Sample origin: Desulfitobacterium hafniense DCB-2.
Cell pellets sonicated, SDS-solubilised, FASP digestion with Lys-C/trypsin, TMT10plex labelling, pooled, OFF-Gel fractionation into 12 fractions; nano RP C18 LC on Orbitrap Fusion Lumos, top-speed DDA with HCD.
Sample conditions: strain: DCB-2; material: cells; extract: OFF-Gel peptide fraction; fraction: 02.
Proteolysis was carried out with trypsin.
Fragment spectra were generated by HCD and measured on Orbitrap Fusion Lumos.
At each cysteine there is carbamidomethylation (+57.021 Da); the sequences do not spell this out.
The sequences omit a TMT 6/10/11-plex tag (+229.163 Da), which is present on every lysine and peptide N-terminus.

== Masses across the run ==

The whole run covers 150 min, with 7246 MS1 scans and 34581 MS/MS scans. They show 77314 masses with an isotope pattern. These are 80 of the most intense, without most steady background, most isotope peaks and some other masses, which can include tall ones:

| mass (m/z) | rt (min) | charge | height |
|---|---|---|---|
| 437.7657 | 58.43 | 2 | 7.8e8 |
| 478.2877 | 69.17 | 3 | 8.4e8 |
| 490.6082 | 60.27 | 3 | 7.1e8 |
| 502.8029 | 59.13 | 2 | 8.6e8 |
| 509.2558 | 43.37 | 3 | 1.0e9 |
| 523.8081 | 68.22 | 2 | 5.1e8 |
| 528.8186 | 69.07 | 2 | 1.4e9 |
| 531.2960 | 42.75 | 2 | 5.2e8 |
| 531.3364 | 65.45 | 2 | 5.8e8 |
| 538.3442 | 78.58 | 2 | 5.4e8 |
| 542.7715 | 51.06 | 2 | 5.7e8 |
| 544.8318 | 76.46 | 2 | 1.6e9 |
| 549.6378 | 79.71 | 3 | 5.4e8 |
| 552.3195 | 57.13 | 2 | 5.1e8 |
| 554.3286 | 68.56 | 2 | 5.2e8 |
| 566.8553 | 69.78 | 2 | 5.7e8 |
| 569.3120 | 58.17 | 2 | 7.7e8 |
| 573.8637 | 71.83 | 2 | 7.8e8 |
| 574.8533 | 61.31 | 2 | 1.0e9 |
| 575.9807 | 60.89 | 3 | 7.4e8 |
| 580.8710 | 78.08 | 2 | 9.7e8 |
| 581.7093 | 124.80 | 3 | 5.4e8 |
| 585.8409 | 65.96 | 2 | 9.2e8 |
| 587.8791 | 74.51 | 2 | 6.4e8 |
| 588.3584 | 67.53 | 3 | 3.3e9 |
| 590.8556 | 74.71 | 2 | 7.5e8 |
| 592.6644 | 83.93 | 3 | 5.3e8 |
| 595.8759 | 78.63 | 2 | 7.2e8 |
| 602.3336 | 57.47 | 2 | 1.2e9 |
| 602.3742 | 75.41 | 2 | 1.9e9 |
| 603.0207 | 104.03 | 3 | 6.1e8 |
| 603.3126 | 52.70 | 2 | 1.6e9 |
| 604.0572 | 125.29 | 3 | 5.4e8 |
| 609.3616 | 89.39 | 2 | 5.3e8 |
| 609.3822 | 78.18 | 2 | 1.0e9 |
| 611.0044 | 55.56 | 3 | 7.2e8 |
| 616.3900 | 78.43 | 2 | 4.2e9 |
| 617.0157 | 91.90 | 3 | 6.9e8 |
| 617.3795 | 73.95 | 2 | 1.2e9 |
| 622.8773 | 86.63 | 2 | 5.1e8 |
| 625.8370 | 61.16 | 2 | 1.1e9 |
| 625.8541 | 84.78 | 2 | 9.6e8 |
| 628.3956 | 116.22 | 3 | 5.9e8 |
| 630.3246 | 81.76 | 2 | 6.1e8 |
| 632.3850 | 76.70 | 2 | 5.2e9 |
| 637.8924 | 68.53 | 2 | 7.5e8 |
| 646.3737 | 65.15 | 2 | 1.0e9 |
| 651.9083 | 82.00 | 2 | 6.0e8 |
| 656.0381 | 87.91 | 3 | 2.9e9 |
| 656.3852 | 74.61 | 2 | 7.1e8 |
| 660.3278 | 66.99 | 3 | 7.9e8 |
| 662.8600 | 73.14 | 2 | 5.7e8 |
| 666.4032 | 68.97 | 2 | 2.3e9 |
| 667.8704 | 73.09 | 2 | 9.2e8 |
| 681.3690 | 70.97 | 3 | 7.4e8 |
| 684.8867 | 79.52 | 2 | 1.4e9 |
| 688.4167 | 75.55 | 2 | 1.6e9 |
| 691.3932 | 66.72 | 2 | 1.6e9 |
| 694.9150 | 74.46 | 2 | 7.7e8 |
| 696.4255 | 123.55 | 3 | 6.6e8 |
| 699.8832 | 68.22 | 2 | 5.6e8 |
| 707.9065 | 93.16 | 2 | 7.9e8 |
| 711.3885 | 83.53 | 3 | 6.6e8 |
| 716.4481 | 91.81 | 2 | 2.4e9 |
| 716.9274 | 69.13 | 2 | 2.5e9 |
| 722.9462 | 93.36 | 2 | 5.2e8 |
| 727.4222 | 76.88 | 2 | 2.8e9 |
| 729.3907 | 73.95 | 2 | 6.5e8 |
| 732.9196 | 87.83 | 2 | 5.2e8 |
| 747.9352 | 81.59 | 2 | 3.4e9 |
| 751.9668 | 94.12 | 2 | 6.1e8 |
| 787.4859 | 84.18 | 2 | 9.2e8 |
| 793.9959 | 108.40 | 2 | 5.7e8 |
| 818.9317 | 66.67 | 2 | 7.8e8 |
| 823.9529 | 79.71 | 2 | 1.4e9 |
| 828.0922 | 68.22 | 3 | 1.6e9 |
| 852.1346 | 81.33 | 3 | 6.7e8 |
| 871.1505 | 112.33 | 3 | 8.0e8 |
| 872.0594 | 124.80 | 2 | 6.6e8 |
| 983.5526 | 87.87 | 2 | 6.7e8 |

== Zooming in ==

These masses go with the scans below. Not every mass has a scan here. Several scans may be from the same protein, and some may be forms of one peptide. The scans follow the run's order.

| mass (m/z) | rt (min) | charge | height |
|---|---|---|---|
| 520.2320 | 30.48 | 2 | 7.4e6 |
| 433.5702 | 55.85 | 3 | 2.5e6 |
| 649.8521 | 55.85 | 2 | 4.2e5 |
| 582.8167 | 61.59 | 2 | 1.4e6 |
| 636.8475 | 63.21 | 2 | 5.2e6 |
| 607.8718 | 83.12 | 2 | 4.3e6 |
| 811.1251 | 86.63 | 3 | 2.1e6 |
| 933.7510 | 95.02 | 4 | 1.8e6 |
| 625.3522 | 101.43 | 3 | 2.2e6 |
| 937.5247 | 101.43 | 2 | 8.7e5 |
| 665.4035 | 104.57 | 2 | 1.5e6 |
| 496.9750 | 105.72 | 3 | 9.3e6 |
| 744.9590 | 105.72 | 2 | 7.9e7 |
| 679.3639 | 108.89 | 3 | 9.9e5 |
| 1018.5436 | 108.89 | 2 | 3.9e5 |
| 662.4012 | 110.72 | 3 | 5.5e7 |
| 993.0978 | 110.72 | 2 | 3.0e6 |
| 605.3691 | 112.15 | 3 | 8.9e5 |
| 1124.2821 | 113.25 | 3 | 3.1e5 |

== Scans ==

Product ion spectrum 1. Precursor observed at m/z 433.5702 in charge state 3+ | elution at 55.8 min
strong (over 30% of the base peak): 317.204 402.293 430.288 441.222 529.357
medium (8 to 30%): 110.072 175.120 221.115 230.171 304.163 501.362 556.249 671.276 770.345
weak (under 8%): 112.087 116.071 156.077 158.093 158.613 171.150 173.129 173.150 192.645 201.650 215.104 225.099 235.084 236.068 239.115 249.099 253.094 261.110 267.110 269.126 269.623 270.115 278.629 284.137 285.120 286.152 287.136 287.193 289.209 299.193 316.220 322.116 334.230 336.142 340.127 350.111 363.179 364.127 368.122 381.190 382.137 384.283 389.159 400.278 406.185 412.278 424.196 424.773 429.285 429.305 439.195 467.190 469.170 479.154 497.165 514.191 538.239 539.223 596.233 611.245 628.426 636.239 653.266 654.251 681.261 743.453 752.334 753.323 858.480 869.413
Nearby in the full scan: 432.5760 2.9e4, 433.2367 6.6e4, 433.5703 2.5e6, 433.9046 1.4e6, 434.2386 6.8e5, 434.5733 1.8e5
Proposed peptides:
  SIVVDDHER - 0.99
From: Stage 0 sporulation protein A homolog (Dhaf_4408, B8FVL1)
Interpreted peaks: imm(H) = 110.072, imm(R-NH3) = 112.087, y1-NH3 = 158.093, y1 = 175.120, internal VD = 215.104, y3^2 = 221.115, internal DH-CO = 225.099, intact tag = 230.171, internal HE-CO = 239.115, internal HE-H2O = 249.099, internal DH = 253.094, internal HE = 267.110, y4-H2O^2 = 269.623, y4-NH3^2 = 270.115, y4^2 = 278.629, y2-H2O = 286.152, y2-NH3 = 287.136, a1 = 289.209, y2 = 304.163, b1 = 317.204, y5^2 = 336.142, internal DHE-H2O = 364.127, internal DDH = 368.122, internal DHE = 382.137, a2 = 402.293, b2-H2O = 412.278, y3-NH3 = 424.196, b2 = 430.288, y3 = 441.222, internal VDDH = 467.190, internal DDHE = 497.165, a3 = 501.362, b3 = 529.357, y4-H2O = 538.239, y4-NH3 = 539.223, y4 = 556.249, b4 = 628.426, y5-H2O = 653.266, y5-NH3 = 654.251, y5 = 671.276, b5 = 743.453, y6-H2O = 752.334, y6-NH3 = 753.323, y6 = 770.345, b6 = 858.480, y7 = 869.413

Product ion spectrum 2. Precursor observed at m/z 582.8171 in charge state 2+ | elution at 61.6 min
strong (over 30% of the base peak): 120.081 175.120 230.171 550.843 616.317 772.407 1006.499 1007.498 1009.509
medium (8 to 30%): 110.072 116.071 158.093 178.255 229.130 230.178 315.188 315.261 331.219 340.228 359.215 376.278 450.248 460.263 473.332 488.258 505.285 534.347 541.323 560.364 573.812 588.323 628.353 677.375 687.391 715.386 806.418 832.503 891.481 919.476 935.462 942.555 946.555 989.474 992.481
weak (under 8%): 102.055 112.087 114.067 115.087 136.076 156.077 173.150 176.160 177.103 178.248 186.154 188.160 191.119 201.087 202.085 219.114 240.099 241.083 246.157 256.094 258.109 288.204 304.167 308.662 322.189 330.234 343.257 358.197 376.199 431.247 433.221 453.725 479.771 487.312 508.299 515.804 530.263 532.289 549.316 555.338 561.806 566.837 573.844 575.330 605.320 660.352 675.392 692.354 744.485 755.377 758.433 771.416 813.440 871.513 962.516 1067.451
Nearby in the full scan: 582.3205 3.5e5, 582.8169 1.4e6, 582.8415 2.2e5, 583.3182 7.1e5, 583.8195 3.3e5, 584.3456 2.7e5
Proposed peptides:
  EEQVGFAR - 0.99
From: GCN5-related N-acetyltransferase (Dhaf_0974, B8FYE7)
Interpreted peaks: imm(E) = 102.055, imm(R-NH3) = 112.087, imm(F) = 120.081, y1-NH3 = 158.093, y1 = 175.120, y2-NH3 = 229.130, intact tag = 230.171, y2 = 246.157, internal VGF = 304.167, a1 = 331.219, b1 = 359.215, y3-NH3 = 376.199, y4-NH3 = 433.221, y4 = 450.248, a2 = 460.263, b2 = 488.258, y5-NH3 = 532.289, y5 = 549.316, precursor-H2O^2 = 573.812, a3 = 588.323, b3 = 616.317, y6-NH3 = 660.352, y6 = 677.375, a4 = 687.391, b4 = 715.386, b5-NH3 = 755.377, b5 = 772.407, y7 = 806.418, a6 = 891.481, b6 = 919.476

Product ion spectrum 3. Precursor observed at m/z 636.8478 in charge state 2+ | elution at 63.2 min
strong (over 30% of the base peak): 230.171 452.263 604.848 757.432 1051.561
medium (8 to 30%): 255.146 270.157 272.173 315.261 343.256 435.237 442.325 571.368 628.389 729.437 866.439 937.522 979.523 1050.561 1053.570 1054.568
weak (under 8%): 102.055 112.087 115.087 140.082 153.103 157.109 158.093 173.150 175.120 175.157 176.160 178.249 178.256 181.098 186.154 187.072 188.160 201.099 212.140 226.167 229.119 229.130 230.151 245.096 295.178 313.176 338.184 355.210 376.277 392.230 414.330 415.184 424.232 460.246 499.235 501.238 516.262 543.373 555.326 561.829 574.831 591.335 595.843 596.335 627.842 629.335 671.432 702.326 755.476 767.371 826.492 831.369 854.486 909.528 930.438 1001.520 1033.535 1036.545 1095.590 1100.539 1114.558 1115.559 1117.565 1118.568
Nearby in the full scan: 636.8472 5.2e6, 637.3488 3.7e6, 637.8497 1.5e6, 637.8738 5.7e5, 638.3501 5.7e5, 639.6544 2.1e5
Proposed peptides:
  IVEGEPM(+15.99)PR - 0.99
From: CoA-substrate-specific enzyme activase (Dhaf_4398, B8FVK1)
Interpreted peaks: imm(E) = 102.055, imm(R-NH3) = 112.087, y1-H2O = 157.109, y1-NH3 = 158.093, y1 = 175.120, intact tag = 230.171, y2-NH3 = 255.146, y2 = 272.173, a1 = 315.261, b1 = 343.256, y3-CH4SO = 355.210, a2 = 414.330, internal VEGE = 415.184, b2 = 442.325, y4-CH4SO = 452.263, y4-NH3 = 499.235, y4 = 516.262, a3 = 543.373, b3 = 571.368, precursor-CH4SO^2 = 604.848, precursor-H2O^2 = 627.842, b4 = 628.389, y6 = 702.326, a5 = 729.437, b5 = 757.432, y7-CH4SO = 767.371, a6 = 826.492, y7 = 831.369, b6 = 854.486, y8-CH4SO = 866.439, y8 = 930.438, b7-CH4SO = 937.522, b7 = 1001.520

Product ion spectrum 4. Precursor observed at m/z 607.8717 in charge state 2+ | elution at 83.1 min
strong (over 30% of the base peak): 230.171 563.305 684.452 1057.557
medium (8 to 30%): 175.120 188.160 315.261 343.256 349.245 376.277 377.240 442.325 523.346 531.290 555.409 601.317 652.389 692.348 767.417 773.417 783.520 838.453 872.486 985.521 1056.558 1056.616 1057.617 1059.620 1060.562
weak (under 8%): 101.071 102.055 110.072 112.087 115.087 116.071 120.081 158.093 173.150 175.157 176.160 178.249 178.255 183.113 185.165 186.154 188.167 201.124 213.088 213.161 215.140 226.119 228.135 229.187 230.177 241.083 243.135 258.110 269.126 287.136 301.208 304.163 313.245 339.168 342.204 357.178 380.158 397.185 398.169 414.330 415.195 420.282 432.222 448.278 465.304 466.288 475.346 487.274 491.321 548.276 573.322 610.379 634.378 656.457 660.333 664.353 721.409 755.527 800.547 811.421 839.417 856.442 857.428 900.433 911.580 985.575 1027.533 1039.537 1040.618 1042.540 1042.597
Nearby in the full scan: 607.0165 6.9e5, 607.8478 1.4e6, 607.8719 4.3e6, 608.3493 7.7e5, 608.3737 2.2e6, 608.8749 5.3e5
Proposed peptides:
  LVLEVQER - 0.99
From: Polypeptide-transport-associated domain protein FtsQ-type (Dhaf_4059, B8FT53)
Interpreted peaks: imm(Q) = 101.071, imm(E) = 102.055, imm(R-NH3) = 112.087, y1-NH3 = 158.093, y1 = 175.120, intact tag = 230.171, y2-NH3 = 287.136, y2 = 304.163, a1 = 315.261, internal EVQ-H2O = 339.168, internal VLE = 342.204, b1 = 343.256, internal EVQ = 357.178, a2 = 414.330, y3-NH3 = 415.195, y3 = 432.222, b2 = 442.325, y4 = 531.290, b3 = 555.409, a4 = 656.457, y5 = 660.333, b4 = 684.452, a5 = 755.527, y6 = 773.417, b5 = 783.520, y7 = 872.486, b6 = 911.580, b7 = 1040.618

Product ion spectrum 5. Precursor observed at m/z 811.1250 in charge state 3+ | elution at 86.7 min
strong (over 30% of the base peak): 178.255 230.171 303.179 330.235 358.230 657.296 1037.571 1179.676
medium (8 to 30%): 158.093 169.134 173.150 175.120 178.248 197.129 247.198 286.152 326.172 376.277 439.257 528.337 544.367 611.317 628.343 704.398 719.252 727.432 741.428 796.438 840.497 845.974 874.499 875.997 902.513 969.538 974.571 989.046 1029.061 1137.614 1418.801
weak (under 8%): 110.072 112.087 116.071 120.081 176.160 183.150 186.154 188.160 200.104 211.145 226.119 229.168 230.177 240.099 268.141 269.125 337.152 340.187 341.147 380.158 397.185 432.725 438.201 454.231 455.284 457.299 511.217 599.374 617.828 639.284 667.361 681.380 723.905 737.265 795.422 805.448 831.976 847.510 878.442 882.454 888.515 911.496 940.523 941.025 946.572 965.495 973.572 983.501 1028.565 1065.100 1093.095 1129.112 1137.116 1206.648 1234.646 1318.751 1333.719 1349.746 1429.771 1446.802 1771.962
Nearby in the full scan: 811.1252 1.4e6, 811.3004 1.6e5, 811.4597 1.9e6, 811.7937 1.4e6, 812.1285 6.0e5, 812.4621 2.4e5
Proposed peptides:
  QPPENSTIRPLEVIPVEQR - 0.99
From: Stage 0 sporulation protein A homolog (Dhaf_4408, B8FVL1)
Interpreted peaks: imm(R-NH3) = 112.087, y1-NH3 = 158.093, internal PV-CO = 169.134, y1 = 175.120, internal PL-CO = 183.150, internal PV = 197.129, internal PL = 211.145, intact tag = 230.171, y2-NH3 = 286.152, y2 = 303.179, internal PVE = 326.172, a1 = 330.235, internal PLE = 340.187, internal PEN = 341.147, b1 = 358.230, internal PPEN = 438.201, internal PLEV = 439.257, internal PVEQ = 454.231, b2 = 455.284, y5-NH3 = 611.317, y5 = 628.343, b4 = 681.380, y6 = 741.428, b5 = 795.422, b12^2 = 796.438, precursor-NH3^3 = 805.448, y7 = 840.497, b13^2 = 845.974, y15^2 = 875.997, b6 = 882.454, b14^2 = 902.513, y16^2 = 940.523, y16^2+i = 941.025, b7-H2O = 965.495, y8 = 969.538, b7 = 983.501, y17^2 = 989.046, y18-H2O^2 = 1028.565, y18-NH3^2 = 1029.061, y18^2 = 1037.571, b17^2 = 1065.100, y10 = 1179.676, y11-NH3 = 1318.751, b10 = 1349.746

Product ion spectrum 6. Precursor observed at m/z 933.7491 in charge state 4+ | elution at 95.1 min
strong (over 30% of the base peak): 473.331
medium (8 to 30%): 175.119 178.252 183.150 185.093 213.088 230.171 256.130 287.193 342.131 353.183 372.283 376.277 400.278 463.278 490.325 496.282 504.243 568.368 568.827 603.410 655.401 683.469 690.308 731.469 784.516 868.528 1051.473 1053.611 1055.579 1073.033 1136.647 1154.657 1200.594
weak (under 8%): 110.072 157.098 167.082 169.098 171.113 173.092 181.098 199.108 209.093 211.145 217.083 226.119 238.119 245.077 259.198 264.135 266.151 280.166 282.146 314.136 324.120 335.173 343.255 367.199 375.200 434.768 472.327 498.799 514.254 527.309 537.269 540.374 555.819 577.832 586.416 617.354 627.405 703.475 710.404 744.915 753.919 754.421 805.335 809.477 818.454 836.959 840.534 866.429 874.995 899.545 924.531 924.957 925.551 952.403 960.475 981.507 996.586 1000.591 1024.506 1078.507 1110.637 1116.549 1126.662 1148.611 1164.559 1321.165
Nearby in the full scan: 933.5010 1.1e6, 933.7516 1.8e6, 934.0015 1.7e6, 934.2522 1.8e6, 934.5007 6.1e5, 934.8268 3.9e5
Proposed peptides:
  LFIQHGAGTPPASPSLSEPDEPTTATDTPLPK via the M+1 peak - 0.99
From: Stage 0 sporulation protein A homolog (Dhaf_4408, B8FVL1)
Interpreted peaks: imm(H) = 110.072, intact tag = 230.171, internal GTP-H2O = 238.119, internal GTP = 256.130, internal PPA = 266.151, internal SEP = 314.136, internal EPD-H2O = 324.120, internal EPD = 342.131, b1 = 343.255, internal GTPP = 353.183, internal TPPA = 367.199, y1 = 376.277, b5^2 = 434.768, b6^2 = 463.278, y2 = 473.331, b2 = 490.325, b7^2 = 498.799, internal PSLSE = 514.254, b8^2 = 527.309, internal PPASPS = 537.269, b9-H2O^2 = 568.827, b9^2 = 577.832, y3 = 586.416, b3 = 603.410, b10-H2O^2 = 617.354, y4 = 683.469, a4 = 703.475, b12^2 = 710.404, b4 = 731.469, b13-H2O^2 = 744.915, b13^2 = 753.919, b13^2+i = 754.421, y5 = 784.516, b15-H2O^2 = 836.959, a5 = 840.534, b5 = 868.528, y6 = 899.545, b6 = 925.551, b7 = 996.586, y7 = 1000.591, b8 = 1053.611, a9 = 1126.662, b9-H2O = 1136.647, b9 = 1154.657

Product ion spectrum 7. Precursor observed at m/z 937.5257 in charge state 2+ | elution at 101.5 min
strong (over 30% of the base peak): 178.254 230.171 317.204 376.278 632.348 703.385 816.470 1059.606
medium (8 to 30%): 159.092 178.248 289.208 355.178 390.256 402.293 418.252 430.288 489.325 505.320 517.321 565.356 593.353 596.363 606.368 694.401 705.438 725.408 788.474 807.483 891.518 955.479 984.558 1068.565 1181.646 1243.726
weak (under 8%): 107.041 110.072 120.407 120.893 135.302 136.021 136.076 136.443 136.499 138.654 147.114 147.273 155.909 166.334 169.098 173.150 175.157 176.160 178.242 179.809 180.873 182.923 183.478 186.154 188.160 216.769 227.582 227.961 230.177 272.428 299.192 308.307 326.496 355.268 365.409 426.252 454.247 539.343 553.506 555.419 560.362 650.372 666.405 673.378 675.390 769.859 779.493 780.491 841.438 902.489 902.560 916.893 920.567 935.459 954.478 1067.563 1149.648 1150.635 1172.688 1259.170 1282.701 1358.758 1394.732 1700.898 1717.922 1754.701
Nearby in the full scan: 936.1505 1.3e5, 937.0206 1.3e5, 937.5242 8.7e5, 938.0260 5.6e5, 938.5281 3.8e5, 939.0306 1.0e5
Proposed peptides:
  SLYTLINDEGYK - 0.99
From: Polypeptide-transport-associated domain protein FtsQ-type (Dhaf_4059, B8FT53)
Interpreted peaks: imm(Y) = 136.076, intact tag = 230.171, a1 = 289.208, b1 = 317.204, y1 = 376.278, a2 = 402.293, b2 = 430.288, y2 = 539.343, a3 = 565.356, b3 = 593.353, y3 = 596.363, y9-H2O^2 = 632.348, a4 = 666.405, b4 = 694.401, y4 = 725.408, a5 = 779.493, b5 = 807.483, b6-H2O = 902.560, b6 = 920.567, y6 = 954.478, y7 = 1067.563, b8 = 1149.648

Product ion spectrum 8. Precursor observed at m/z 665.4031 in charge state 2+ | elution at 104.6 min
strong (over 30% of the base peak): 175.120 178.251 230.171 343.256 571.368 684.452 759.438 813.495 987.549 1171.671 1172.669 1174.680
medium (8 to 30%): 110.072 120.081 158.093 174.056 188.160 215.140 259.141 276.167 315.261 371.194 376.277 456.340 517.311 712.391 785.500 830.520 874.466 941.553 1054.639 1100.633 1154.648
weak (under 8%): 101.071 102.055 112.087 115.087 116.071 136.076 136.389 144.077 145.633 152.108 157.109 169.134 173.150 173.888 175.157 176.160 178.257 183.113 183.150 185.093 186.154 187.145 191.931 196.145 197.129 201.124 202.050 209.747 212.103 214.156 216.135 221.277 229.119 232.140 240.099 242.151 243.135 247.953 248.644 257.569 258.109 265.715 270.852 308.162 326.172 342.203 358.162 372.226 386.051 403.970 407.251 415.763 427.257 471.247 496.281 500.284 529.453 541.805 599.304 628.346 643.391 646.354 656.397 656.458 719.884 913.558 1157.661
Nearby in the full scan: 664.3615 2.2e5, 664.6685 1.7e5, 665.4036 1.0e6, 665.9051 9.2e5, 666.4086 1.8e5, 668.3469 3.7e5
Proposed peptides:
  ILDLEQLTR - 0.99
From: Putative GTP-binding protein (Dhaf_4738, B8FYY1)
Interpreted peaks: imm(Q) = 101.071, imm(E) = 102.055, imm(R-NH3) = 112.087, y1-H2O = 157.109, y1-NH3 = 158.093, y1 = 175.120, internal LT-CO = 187.145, internal LT-H2O = 197.129, internal LD-CO = 201.124, internal QL-CO = 214.156, internal LT = 215.140, internal LD = 229.119, intact tag = 230.171, internal EQ-H2O = 240.099, internal QL = 242.151, internal LE = 243.135, internal EQ = 258.109, y2-NH3 = 259.141, y2 = 276.167, a1 = 315.261, internal LDL = 342.203, b1 = 343.256, internal DLE = 358.162, internal LEQ = 371.194, y3-NH3 = 372.226, b2 = 456.340, internal LDLE = 471.247, y4-NH3 = 500.284, y4 = 517.311, b3 = 571.368, y5-H2O = 628.346, y5 = 646.354, precursor-H2O^2 = 656.397, a4 = 656.458, b4 = 684.452, y6 = 759.438, a5 = 785.500, b5 = 813.495, y7 = 874.466, a6 = 913.558, b6 = 941.553, y8 = 987.549, b7 = 1054.639

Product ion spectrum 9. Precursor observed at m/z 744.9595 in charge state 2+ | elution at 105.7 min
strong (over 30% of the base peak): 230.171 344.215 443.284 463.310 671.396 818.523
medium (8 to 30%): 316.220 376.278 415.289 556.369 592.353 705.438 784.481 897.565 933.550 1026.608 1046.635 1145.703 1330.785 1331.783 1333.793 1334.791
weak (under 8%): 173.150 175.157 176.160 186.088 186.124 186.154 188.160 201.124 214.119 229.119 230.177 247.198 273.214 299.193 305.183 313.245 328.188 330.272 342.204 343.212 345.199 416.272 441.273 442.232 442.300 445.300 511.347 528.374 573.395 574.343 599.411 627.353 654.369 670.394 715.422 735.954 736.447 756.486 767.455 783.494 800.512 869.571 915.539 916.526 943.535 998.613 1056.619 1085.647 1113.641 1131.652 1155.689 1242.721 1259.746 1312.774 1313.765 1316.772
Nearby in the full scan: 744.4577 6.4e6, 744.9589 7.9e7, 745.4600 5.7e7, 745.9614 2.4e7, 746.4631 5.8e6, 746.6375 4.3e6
Proposed peptides:
  NVIDILESK - 0.99
From: Nucleotide-binding protein Dhaf_3127 (Dhaf_3127, B8G089)
Interpreted peaks: internal ID-CO = 201.124, internal ID = 229.119, intact tag = 230.171, a1 = 316.220, internal VID = 328.188, internal IDI = 342.204, b1 = 344.215, y1 = 376.278, a2 = 415.289, internal VIDI = 441.273, b2 = 443.284, y2-H2O = 445.300, y2 = 463.310, a3 = 528.374, b3 = 556.369, y3-H2O = 574.343, y3 = 592.353, b4-NH3 = 654.369, b4 = 671.396, y4 = 705.438, precursor-H2O^2 = 735.954, precursor-NH3^2 = 736.447, a5 = 756.486, b5-NH3 = 767.455, b5 = 784.481, y5-H2O = 800.512, y5 = 818.523, a6 = 869.571, b6 = 897.565, y6-H2O = 915.539, y6-NH3 = 916.526, y6 = 933.550, a7 = 998.613, b7 = 1026.608, y7 = 1046.635, a8 = 1085.647, b8 = 1113.641, y8 = 1145.703

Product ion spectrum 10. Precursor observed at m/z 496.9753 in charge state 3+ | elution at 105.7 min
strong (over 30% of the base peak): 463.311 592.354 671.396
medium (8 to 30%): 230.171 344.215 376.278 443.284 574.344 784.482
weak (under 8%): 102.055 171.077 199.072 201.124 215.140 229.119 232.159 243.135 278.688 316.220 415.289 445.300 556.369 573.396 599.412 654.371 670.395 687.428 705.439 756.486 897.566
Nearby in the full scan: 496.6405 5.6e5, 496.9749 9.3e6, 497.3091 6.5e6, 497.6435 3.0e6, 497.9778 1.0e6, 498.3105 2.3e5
The same neutral mass as scan 9, in a different charge state and at about the same time. The peaks in common include that scan's b3, b4, b5, b6, y1, y2, y3 and y4.
Proposed peptides:
  NVIDILESK - 0.99
From: Nucleotide-binding protein Dhaf_3127 (Dhaf_3127, B8G089)
Interpreted peaks: imm(E) = 102.055, internal ID-CO = 201.124, internal LE-CO = 215.140, internal ID = 229.119, intact tag = 230.171, y2^2 = 232.159, internal LE = 243.135, a1 = 316.220, b1 = 344.215, y1 = 376.278, a2 = 415.289, b2 = 443.284, y2-H2O = 445.300, y2 = 463.311, b3 = 556.369, y3-H2O = 574.344, y3 = 592.354, b4-NH3 = 654.371, b4 = 671.396, y4-H2O = 687.428, y4 = 705.439, a5 = 756.486, b5 = 784.482, b6 = 897.566

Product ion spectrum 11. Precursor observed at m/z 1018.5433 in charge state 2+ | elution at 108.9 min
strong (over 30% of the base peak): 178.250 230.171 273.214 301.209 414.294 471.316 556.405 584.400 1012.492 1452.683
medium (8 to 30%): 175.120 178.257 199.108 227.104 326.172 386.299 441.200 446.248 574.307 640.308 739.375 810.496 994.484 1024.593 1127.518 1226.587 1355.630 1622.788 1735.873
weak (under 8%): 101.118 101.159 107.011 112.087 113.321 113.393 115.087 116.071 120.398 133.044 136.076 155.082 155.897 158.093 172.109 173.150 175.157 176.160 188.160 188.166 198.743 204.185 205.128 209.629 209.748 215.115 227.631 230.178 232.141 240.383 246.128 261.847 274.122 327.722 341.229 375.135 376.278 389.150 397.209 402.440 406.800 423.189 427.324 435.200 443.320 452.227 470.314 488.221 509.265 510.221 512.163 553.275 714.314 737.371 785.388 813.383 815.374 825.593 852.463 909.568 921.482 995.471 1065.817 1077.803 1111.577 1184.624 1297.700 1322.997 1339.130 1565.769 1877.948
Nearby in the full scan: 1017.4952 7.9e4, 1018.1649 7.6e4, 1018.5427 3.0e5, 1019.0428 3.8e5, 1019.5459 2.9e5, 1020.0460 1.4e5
Proposed peptides:
  ALGLPEVDCLVSTGYGR - 0.99
From: CoA-substrate-specific enzyme activase (Dhaf_4398, B8FVK1)
Interpreted peaks: imm(R-NH3) = 112.087, imm(C(cam)) = 133.044, imm(Y) = 136.076, y1-NH3 = 158.093, y1 = 175.120, internal PE-CO = 199.108, y2-NH3 = 215.115, internal PE = 227.104, intact tag = 230.171, y2 = 232.141, internal CL-CO = 246.128, a1 = 273.214, internal CL = 274.122, b1 = 301.209, internal PEV = 326.172, internal VDC = 375.135, a2 = 386.299, internal DCL = 389.150, internal GLPE = 397.209, b2 = 414.294, y4-NH3 = 435.200, internal PEVD = 441.200, a3 = 443.320, y4 = 452.227, b3 = 471.316, internal VDCL = 488.221, y5 = 553.275, a4 = 556.405, b4 = 584.400, y6 = 640.308, internal PEVDCL = 714.314, y7 = 739.375, b6 = 810.496, y8 = 852.463, b7 = 909.568, y9-H2O = 994.484, y9-NH3 = 995.471, y9 = 1012.492, b8 = 1024.593, y10 = 1127.518, b9 = 1184.624, y11 = 1226.587, b10 = 1297.700, y12 = 1355.630, y13 = 1452.683, y14 = 1565.769, y15 = 1622.788, y16 = 1735.873

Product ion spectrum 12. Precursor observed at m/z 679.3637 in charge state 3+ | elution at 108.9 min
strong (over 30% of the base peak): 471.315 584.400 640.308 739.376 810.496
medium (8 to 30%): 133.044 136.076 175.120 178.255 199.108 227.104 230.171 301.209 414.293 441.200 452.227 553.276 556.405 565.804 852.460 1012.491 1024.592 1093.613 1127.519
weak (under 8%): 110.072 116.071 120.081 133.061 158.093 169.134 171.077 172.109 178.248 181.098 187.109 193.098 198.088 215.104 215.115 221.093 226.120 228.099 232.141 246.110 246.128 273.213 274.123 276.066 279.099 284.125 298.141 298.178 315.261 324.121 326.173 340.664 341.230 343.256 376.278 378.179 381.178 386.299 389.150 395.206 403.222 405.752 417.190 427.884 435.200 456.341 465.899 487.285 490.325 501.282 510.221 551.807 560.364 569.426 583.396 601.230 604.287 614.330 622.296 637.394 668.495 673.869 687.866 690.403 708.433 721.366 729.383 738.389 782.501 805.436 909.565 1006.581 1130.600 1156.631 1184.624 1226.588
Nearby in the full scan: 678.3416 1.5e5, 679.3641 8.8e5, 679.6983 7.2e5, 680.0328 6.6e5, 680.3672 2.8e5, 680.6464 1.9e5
The same neutral mass as scan 11, in a different charge state and at about the same time. Recurring here: scan 11's y4, y5, y6, y7, y8, y9, y10 and y11.
Proposed peptides:
  ALGLPEVDCLVSTGYGR - 0.99
From: CoA-substrate-specific enzyme activase (Dhaf_4398, B8FVK1)
Interpreted peaks: imm(C(cam)) = 133.044, imm(Y) = 136.076, y1-NH3 = 158.093, y1 = 175.120, internal VS = 187.109, internal GY-CO = 193.098, internal PE-CO = 199.108, internal VD = 215.104, y2-NH3 = 215.115, internal GY = 221.093, internal PE = 227.104, internal STG-H2O = 228.099, intact tag = 230.171, y2 = 232.141, internal STG = 246.110, internal CL-CO = 246.128, a1 = 273.213, internal CL = 274.123, internal DC = 276.066, b1 = 301.209, internal PEV = 326.173, y3-NH3 = 378.179, a2 = 386.299, internal DCL = 389.150, y3 = 395.206, b2 = 414.293, y4-NH3 = 435.200, internal PEVD = 441.200, y4 = 452.227, b3 = 471.315, y5 = 553.276, a4 = 556.405, b4 = 584.400, internal PEVDC = 601.230, y6-H2O = 622.296, y6 = 640.308, y7-H2O = 721.366, y7 = 739.376, a6 = 782.501, b6 = 810.496, y8 = 852.460, b7 = 909.565, b8-H2O = 1006.581, y9 = 1012.491, b8 = 1024.592, y10 = 1127.519, a9 = 1156.631, b9 = 1184.624, y11 = 1226.588

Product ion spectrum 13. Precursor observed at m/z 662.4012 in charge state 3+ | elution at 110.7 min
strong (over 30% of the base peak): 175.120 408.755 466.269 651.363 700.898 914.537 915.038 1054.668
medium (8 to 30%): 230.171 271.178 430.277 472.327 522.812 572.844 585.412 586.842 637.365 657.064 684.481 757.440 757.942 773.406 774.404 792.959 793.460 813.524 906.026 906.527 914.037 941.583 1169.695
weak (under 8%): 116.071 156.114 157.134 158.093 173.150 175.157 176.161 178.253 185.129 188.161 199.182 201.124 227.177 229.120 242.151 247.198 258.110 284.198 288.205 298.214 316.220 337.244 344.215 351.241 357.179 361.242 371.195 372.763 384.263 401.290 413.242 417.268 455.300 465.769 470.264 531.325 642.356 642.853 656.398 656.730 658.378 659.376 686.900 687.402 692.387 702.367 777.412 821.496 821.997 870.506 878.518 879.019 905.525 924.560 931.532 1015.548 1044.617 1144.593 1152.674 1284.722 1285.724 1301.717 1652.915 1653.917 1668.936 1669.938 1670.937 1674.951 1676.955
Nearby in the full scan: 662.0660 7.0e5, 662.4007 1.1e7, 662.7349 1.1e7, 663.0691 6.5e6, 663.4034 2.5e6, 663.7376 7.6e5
Proposed peptides:
  NKDDLQEVIALLR - 0.99
From: Nucleotide-binding protein Dhaf_3127 (Dhaf_3127, B8G089)
Interpreted peaks: internal IA-CO = 157.134, y1-NH3 = 158.093, y1 = 175.120, internal IA = 185.129, internal LL-CO = 199.182, internal DL-CO = 201.124, internal LL = 227.177, internal DL = 229.120, intact tag = 230.171, internal LQ = 242.151, internal QE = 258.110, y2-NH3 = 271.178, internal VIA = 284.198, y2 = 288.205, internal IAL = 298.214, a1 = 316.220, b1 = 344.215, b2^2 = 351.241, internal DLQ = 357.179, internal LQE = 371.195, y3-NH3 = 384.263, y3 = 401.290, b3^2 = 408.755, internal EVIA = 413.242, y4-NH3 = 455.300, b4^2 = 466.269, internal LQEV = 470.264, y4 = 472.327, b5^2 = 522.812, y5 = 585.412, b6^2 = 586.842, b7-H2O^2 = 642.356, b7-NH3^2 = 642.853, b7^2 = 651.363, precursor-H2O^3 = 656.398, precursor-NH3^3 = 656.730, precursor-NH3^3+i = 657.064, y6 = 684.481, b8-NH3^2 = 692.387, b8^2 = 700.898, b9^2 = 757.440, b9^2+i = 757.942, b10^2 = 792.959, b10^2+i = 793.460, y7 = 813.524, y12^2 = 821.496, y12^2+i = 821.997, y8-NH3 = 924.560, b4 = 931.532, y8 = 941.583, b5 = 1044.617, y9 = 1054.668, y10-NH3 = 1152.674, y10 = 1169.695, y11 = 1284.722, y11+i = 1285.724, b7 = 1301.717

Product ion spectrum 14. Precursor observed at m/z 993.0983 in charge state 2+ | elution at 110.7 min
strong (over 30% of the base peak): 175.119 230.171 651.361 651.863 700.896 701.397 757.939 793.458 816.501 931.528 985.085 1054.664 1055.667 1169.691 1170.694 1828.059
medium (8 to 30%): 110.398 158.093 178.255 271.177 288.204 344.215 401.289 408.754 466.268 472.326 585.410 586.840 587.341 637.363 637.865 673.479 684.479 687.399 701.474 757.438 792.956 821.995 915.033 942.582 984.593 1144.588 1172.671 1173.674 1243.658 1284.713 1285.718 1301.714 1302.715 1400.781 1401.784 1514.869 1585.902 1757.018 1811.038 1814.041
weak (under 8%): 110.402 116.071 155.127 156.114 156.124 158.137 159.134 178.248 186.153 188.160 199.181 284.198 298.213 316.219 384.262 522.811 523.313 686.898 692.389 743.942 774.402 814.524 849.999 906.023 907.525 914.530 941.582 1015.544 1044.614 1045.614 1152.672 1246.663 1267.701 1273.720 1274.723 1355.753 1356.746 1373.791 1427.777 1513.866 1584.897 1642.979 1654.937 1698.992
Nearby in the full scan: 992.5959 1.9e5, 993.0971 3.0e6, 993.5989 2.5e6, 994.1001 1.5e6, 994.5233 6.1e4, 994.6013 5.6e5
Same neutral mass as scan 13, at another charge and at about the same time. Recurring here: scan 13's y3, y4, y5, y6, y8, y9, y10 and y11.
Proposed peptides:
  NKDDLQEVIALLR - 0.99
From: Nucleotide-binding protein Dhaf_3127 (Dhaf_3127, B8G089)
Interpreted peaks: y1-NH3 = 158.093, y1 = 175.119, intact tag = 230.171, y2-NH3 = 271.177, internal VIA = 284.198, y2 = 288.204, internal IAL = 298.213, a1 = 316.219, b1 = 344.215, y3-NH3 = 384.262, y3 = 401.289, y4 = 472.326, y5 = 585.410, b6^2 = 586.840, b6^2+i = 587.341, b7^2 = 651.361, b7^2+i = 651.863, a2 = 673.479, y6 = 684.479, b8^2 = 700.896, b2 = 701.474, b9^2 = 757.438, b10^2 = 792.956, b3 = 816.501, b4 = 931.528, y8 = 941.582, b5 = 1044.614, b5+i = 1045.614, y9 = 1054.664, y10-NH3 = 1152.672, y10 = 1169.691, b6 = 1172.671, b6+i = 1173.674, y11-NH3 = 1267.701, a7 = 1273.720, a7+i = 1274.723, y11 = 1284.713, y11+i = 1285.718, b7 = 1301.714, b7+i = 1302.715, b8 = 1400.781, b9 = 1513.866, b10 = 1584.897

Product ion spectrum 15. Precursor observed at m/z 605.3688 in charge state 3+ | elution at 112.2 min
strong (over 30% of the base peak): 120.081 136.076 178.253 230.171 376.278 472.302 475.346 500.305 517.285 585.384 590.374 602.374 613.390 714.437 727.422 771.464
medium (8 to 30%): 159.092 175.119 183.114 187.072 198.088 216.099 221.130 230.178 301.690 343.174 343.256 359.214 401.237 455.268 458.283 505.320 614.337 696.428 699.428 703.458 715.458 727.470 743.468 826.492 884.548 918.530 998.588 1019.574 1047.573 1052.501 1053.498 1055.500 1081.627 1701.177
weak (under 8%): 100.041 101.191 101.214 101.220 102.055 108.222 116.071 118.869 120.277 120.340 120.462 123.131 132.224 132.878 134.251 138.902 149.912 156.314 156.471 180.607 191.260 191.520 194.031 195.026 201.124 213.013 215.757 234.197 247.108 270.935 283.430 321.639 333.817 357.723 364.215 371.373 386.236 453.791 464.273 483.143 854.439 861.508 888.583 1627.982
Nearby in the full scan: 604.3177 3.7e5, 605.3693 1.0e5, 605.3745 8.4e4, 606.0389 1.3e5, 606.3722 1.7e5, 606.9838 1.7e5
Proposed peptides:
  EIIWLNTLPEK - 0.99
From: VWA containing CoxE family protein (Dhaf_4081, B8FT74)
Interpreted peaks: imm(E) = 102.055, imm(W) = 159.092, intact tag = 230.171, y3^2 = 301.690, b1 = 359.214, y1 = 376.278, b2 = 472.302, y2 = 505.320, b3 = 585.384, y3 = 602.374, y4 = 715.458, a4 = 743.468, b4 = 771.464, b5 = 884.548, b6 = 998.588, b7-H2O = 1081.627
Probably mixed in: TGEPIVTALIDVK, 3+, precursor 605.38. Ions: y2 = 475.346, b3 = 517.285, y3 = 590.374, b4 = 614.337, y4 = 703.458, b5 = 727.422, b6 = 826.492

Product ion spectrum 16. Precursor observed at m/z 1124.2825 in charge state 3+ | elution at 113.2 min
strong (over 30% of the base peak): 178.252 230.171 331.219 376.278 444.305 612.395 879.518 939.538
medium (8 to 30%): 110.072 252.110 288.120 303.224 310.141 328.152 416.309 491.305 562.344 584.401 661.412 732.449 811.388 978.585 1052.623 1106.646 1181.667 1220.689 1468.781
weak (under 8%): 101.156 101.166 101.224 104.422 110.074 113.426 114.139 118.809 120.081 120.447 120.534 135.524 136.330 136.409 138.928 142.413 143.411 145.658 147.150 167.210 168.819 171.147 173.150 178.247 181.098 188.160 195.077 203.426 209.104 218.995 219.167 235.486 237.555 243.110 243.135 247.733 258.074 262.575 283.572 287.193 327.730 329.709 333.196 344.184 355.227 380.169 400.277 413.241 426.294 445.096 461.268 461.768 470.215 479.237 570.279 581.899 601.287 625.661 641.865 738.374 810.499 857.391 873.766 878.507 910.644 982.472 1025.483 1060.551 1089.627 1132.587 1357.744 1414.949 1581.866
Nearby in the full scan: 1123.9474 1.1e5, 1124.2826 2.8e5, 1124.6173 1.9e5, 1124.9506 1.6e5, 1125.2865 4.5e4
Proposed peptides:
  TLPAPTEIETGEIVGGFAHNQVFAVADK via the M+1 peak - 0.99
From: Hydroxylamine reductase (hcp, B8FWP2)
Interpreted peaks: imm(H) = 110.072, imm(F) = 120.081, internal AH = 209.104, intact tag = 230.171, internal NQ = 243.110, internal EI = 243.135, internal HN = 252.110, internal ETG = 288.120, a1 = 303.224, internal PTE-H2O = 310.141, internal PTE = 328.152, b1 = 331.219, internal TEI = 344.184, y1 = 376.278, internal HNQ = 380.169, a2 = 416.309, b2-H2O = 426.294, b2 = 444.305, internal FAHN = 470.215, internal HNQV = 479.237, y2 = 491.305, y3 = 562.344, internal PTEIE = 570.279, a4 = 584.401, b4 = 612.395, y4 = 661.412, y5 = 732.449, b6 = 810.499, y6 = 879.518, b7 = 939.538, y7 = 978.585, b8 = 1052.623, y8-NH3 = 1089.627, y8 = 1106.646, b20^2 = 1132.587, b9 = 1181.667, y9 = 1220.689, y10 = 1357.744, b12 = 1468.781, b13 = 1581.866

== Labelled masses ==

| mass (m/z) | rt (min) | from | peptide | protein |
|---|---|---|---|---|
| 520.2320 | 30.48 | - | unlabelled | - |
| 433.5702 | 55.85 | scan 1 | SIVVDDHER | Stage 0 sporulation protein A homolog (B8FVL1) |
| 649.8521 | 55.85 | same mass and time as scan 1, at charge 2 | SIVVDDHER | Stage 0 sporulation protein A homolog (B8FVL1) |
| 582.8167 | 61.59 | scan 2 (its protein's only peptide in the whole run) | EEQVGFAR | GCN5-related N-acetyltransferase (B8FYE7) (rests on one peptide) |
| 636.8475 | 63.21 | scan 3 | IVEGEPM(+15.99)PR | CoA-substrate-specific enzyme activase (B8FVK1) |
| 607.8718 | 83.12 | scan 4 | LVLEVQER | Polypeptide-transport-associated domain protein FtsQ-type (B8FT53) |
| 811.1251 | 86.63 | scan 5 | QPPENSTIRPLEVIPVEQR | Stage 0 sporulation protein A homolog (B8FVL1) |
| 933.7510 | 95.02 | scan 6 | LFIQHGAGTPPASPSLSEPDEPTTATDTPLPK via the M+1 peak | Stage 0 sporulation protein A homolog (B8FVL1) |
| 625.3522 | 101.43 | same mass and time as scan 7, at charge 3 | SLYTLINDEGYK | Polypeptide-transport-associated domain protein FtsQ-type (B8FT53) |
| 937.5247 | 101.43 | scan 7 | SLYTLINDEGYK | Polypeptide-transport-associated domain protein FtsQ-type (B8FT53) |
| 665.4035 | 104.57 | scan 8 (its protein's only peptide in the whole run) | ILDLEQLTR | Putative GTP-binding protein (B8FYY1) (rests on one peptide) |
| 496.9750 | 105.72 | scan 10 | NVIDILESK | Dhaf_3127 |
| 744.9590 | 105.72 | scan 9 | NVIDILESK | Dhaf_3127 |
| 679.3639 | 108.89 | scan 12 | ALGLPEVDCLVSTGYGR | CoA-substrate-specific enzyme activase (B8FVK1) |
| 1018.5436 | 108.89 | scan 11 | ALGLPEVDCLVSTGYGR | CoA-substrate-specific enzyme activase (B8FVK1) |
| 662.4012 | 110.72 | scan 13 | NKDDLQEVIALLR | Dhaf_3127 |
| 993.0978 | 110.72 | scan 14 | NKDDLQEVIALLR | Dhaf_3127 |
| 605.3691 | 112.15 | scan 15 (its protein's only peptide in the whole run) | EIIWLNTLPEK | VWA containing CoxE family protein (B8FT74) (rests on one peptide) |
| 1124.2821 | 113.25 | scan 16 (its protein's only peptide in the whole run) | TLPAPTEIETGEIVGGFAHNQVFAVADK via the M+1 peak | hcp (rests on one peptide) |

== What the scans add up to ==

- Scans 1, 5 and 6: 3 peptides of Stage 0 sporulation protein A homolog (Dhaf_4408, B8FVL1). These scans cover residues 117-167 and 241-249 of its 268 residues.
- Scans 3, 11 and 12: 2 peptides of CoA-substrate-specific enzyme activase (Dhaf_4398, B8FVK1). These scans cover residues 59-75 and 182-190 of its 266 residues.
- Scans 4 and 7: 2 peptides of Polypeptide-transport-associated domain protein FtsQ-type (Dhaf_4059, B8FT53). These scans cover residues 94-101 and 210-221 of its 241 residues.
- Scans 9, 10, 13 and 14: 2 peptides of Nucleotide-binding protein Dhaf_3127 (Dhaf_3127, B8G089). These scans cover residues 61-69 and 137-149 of its 163 residues.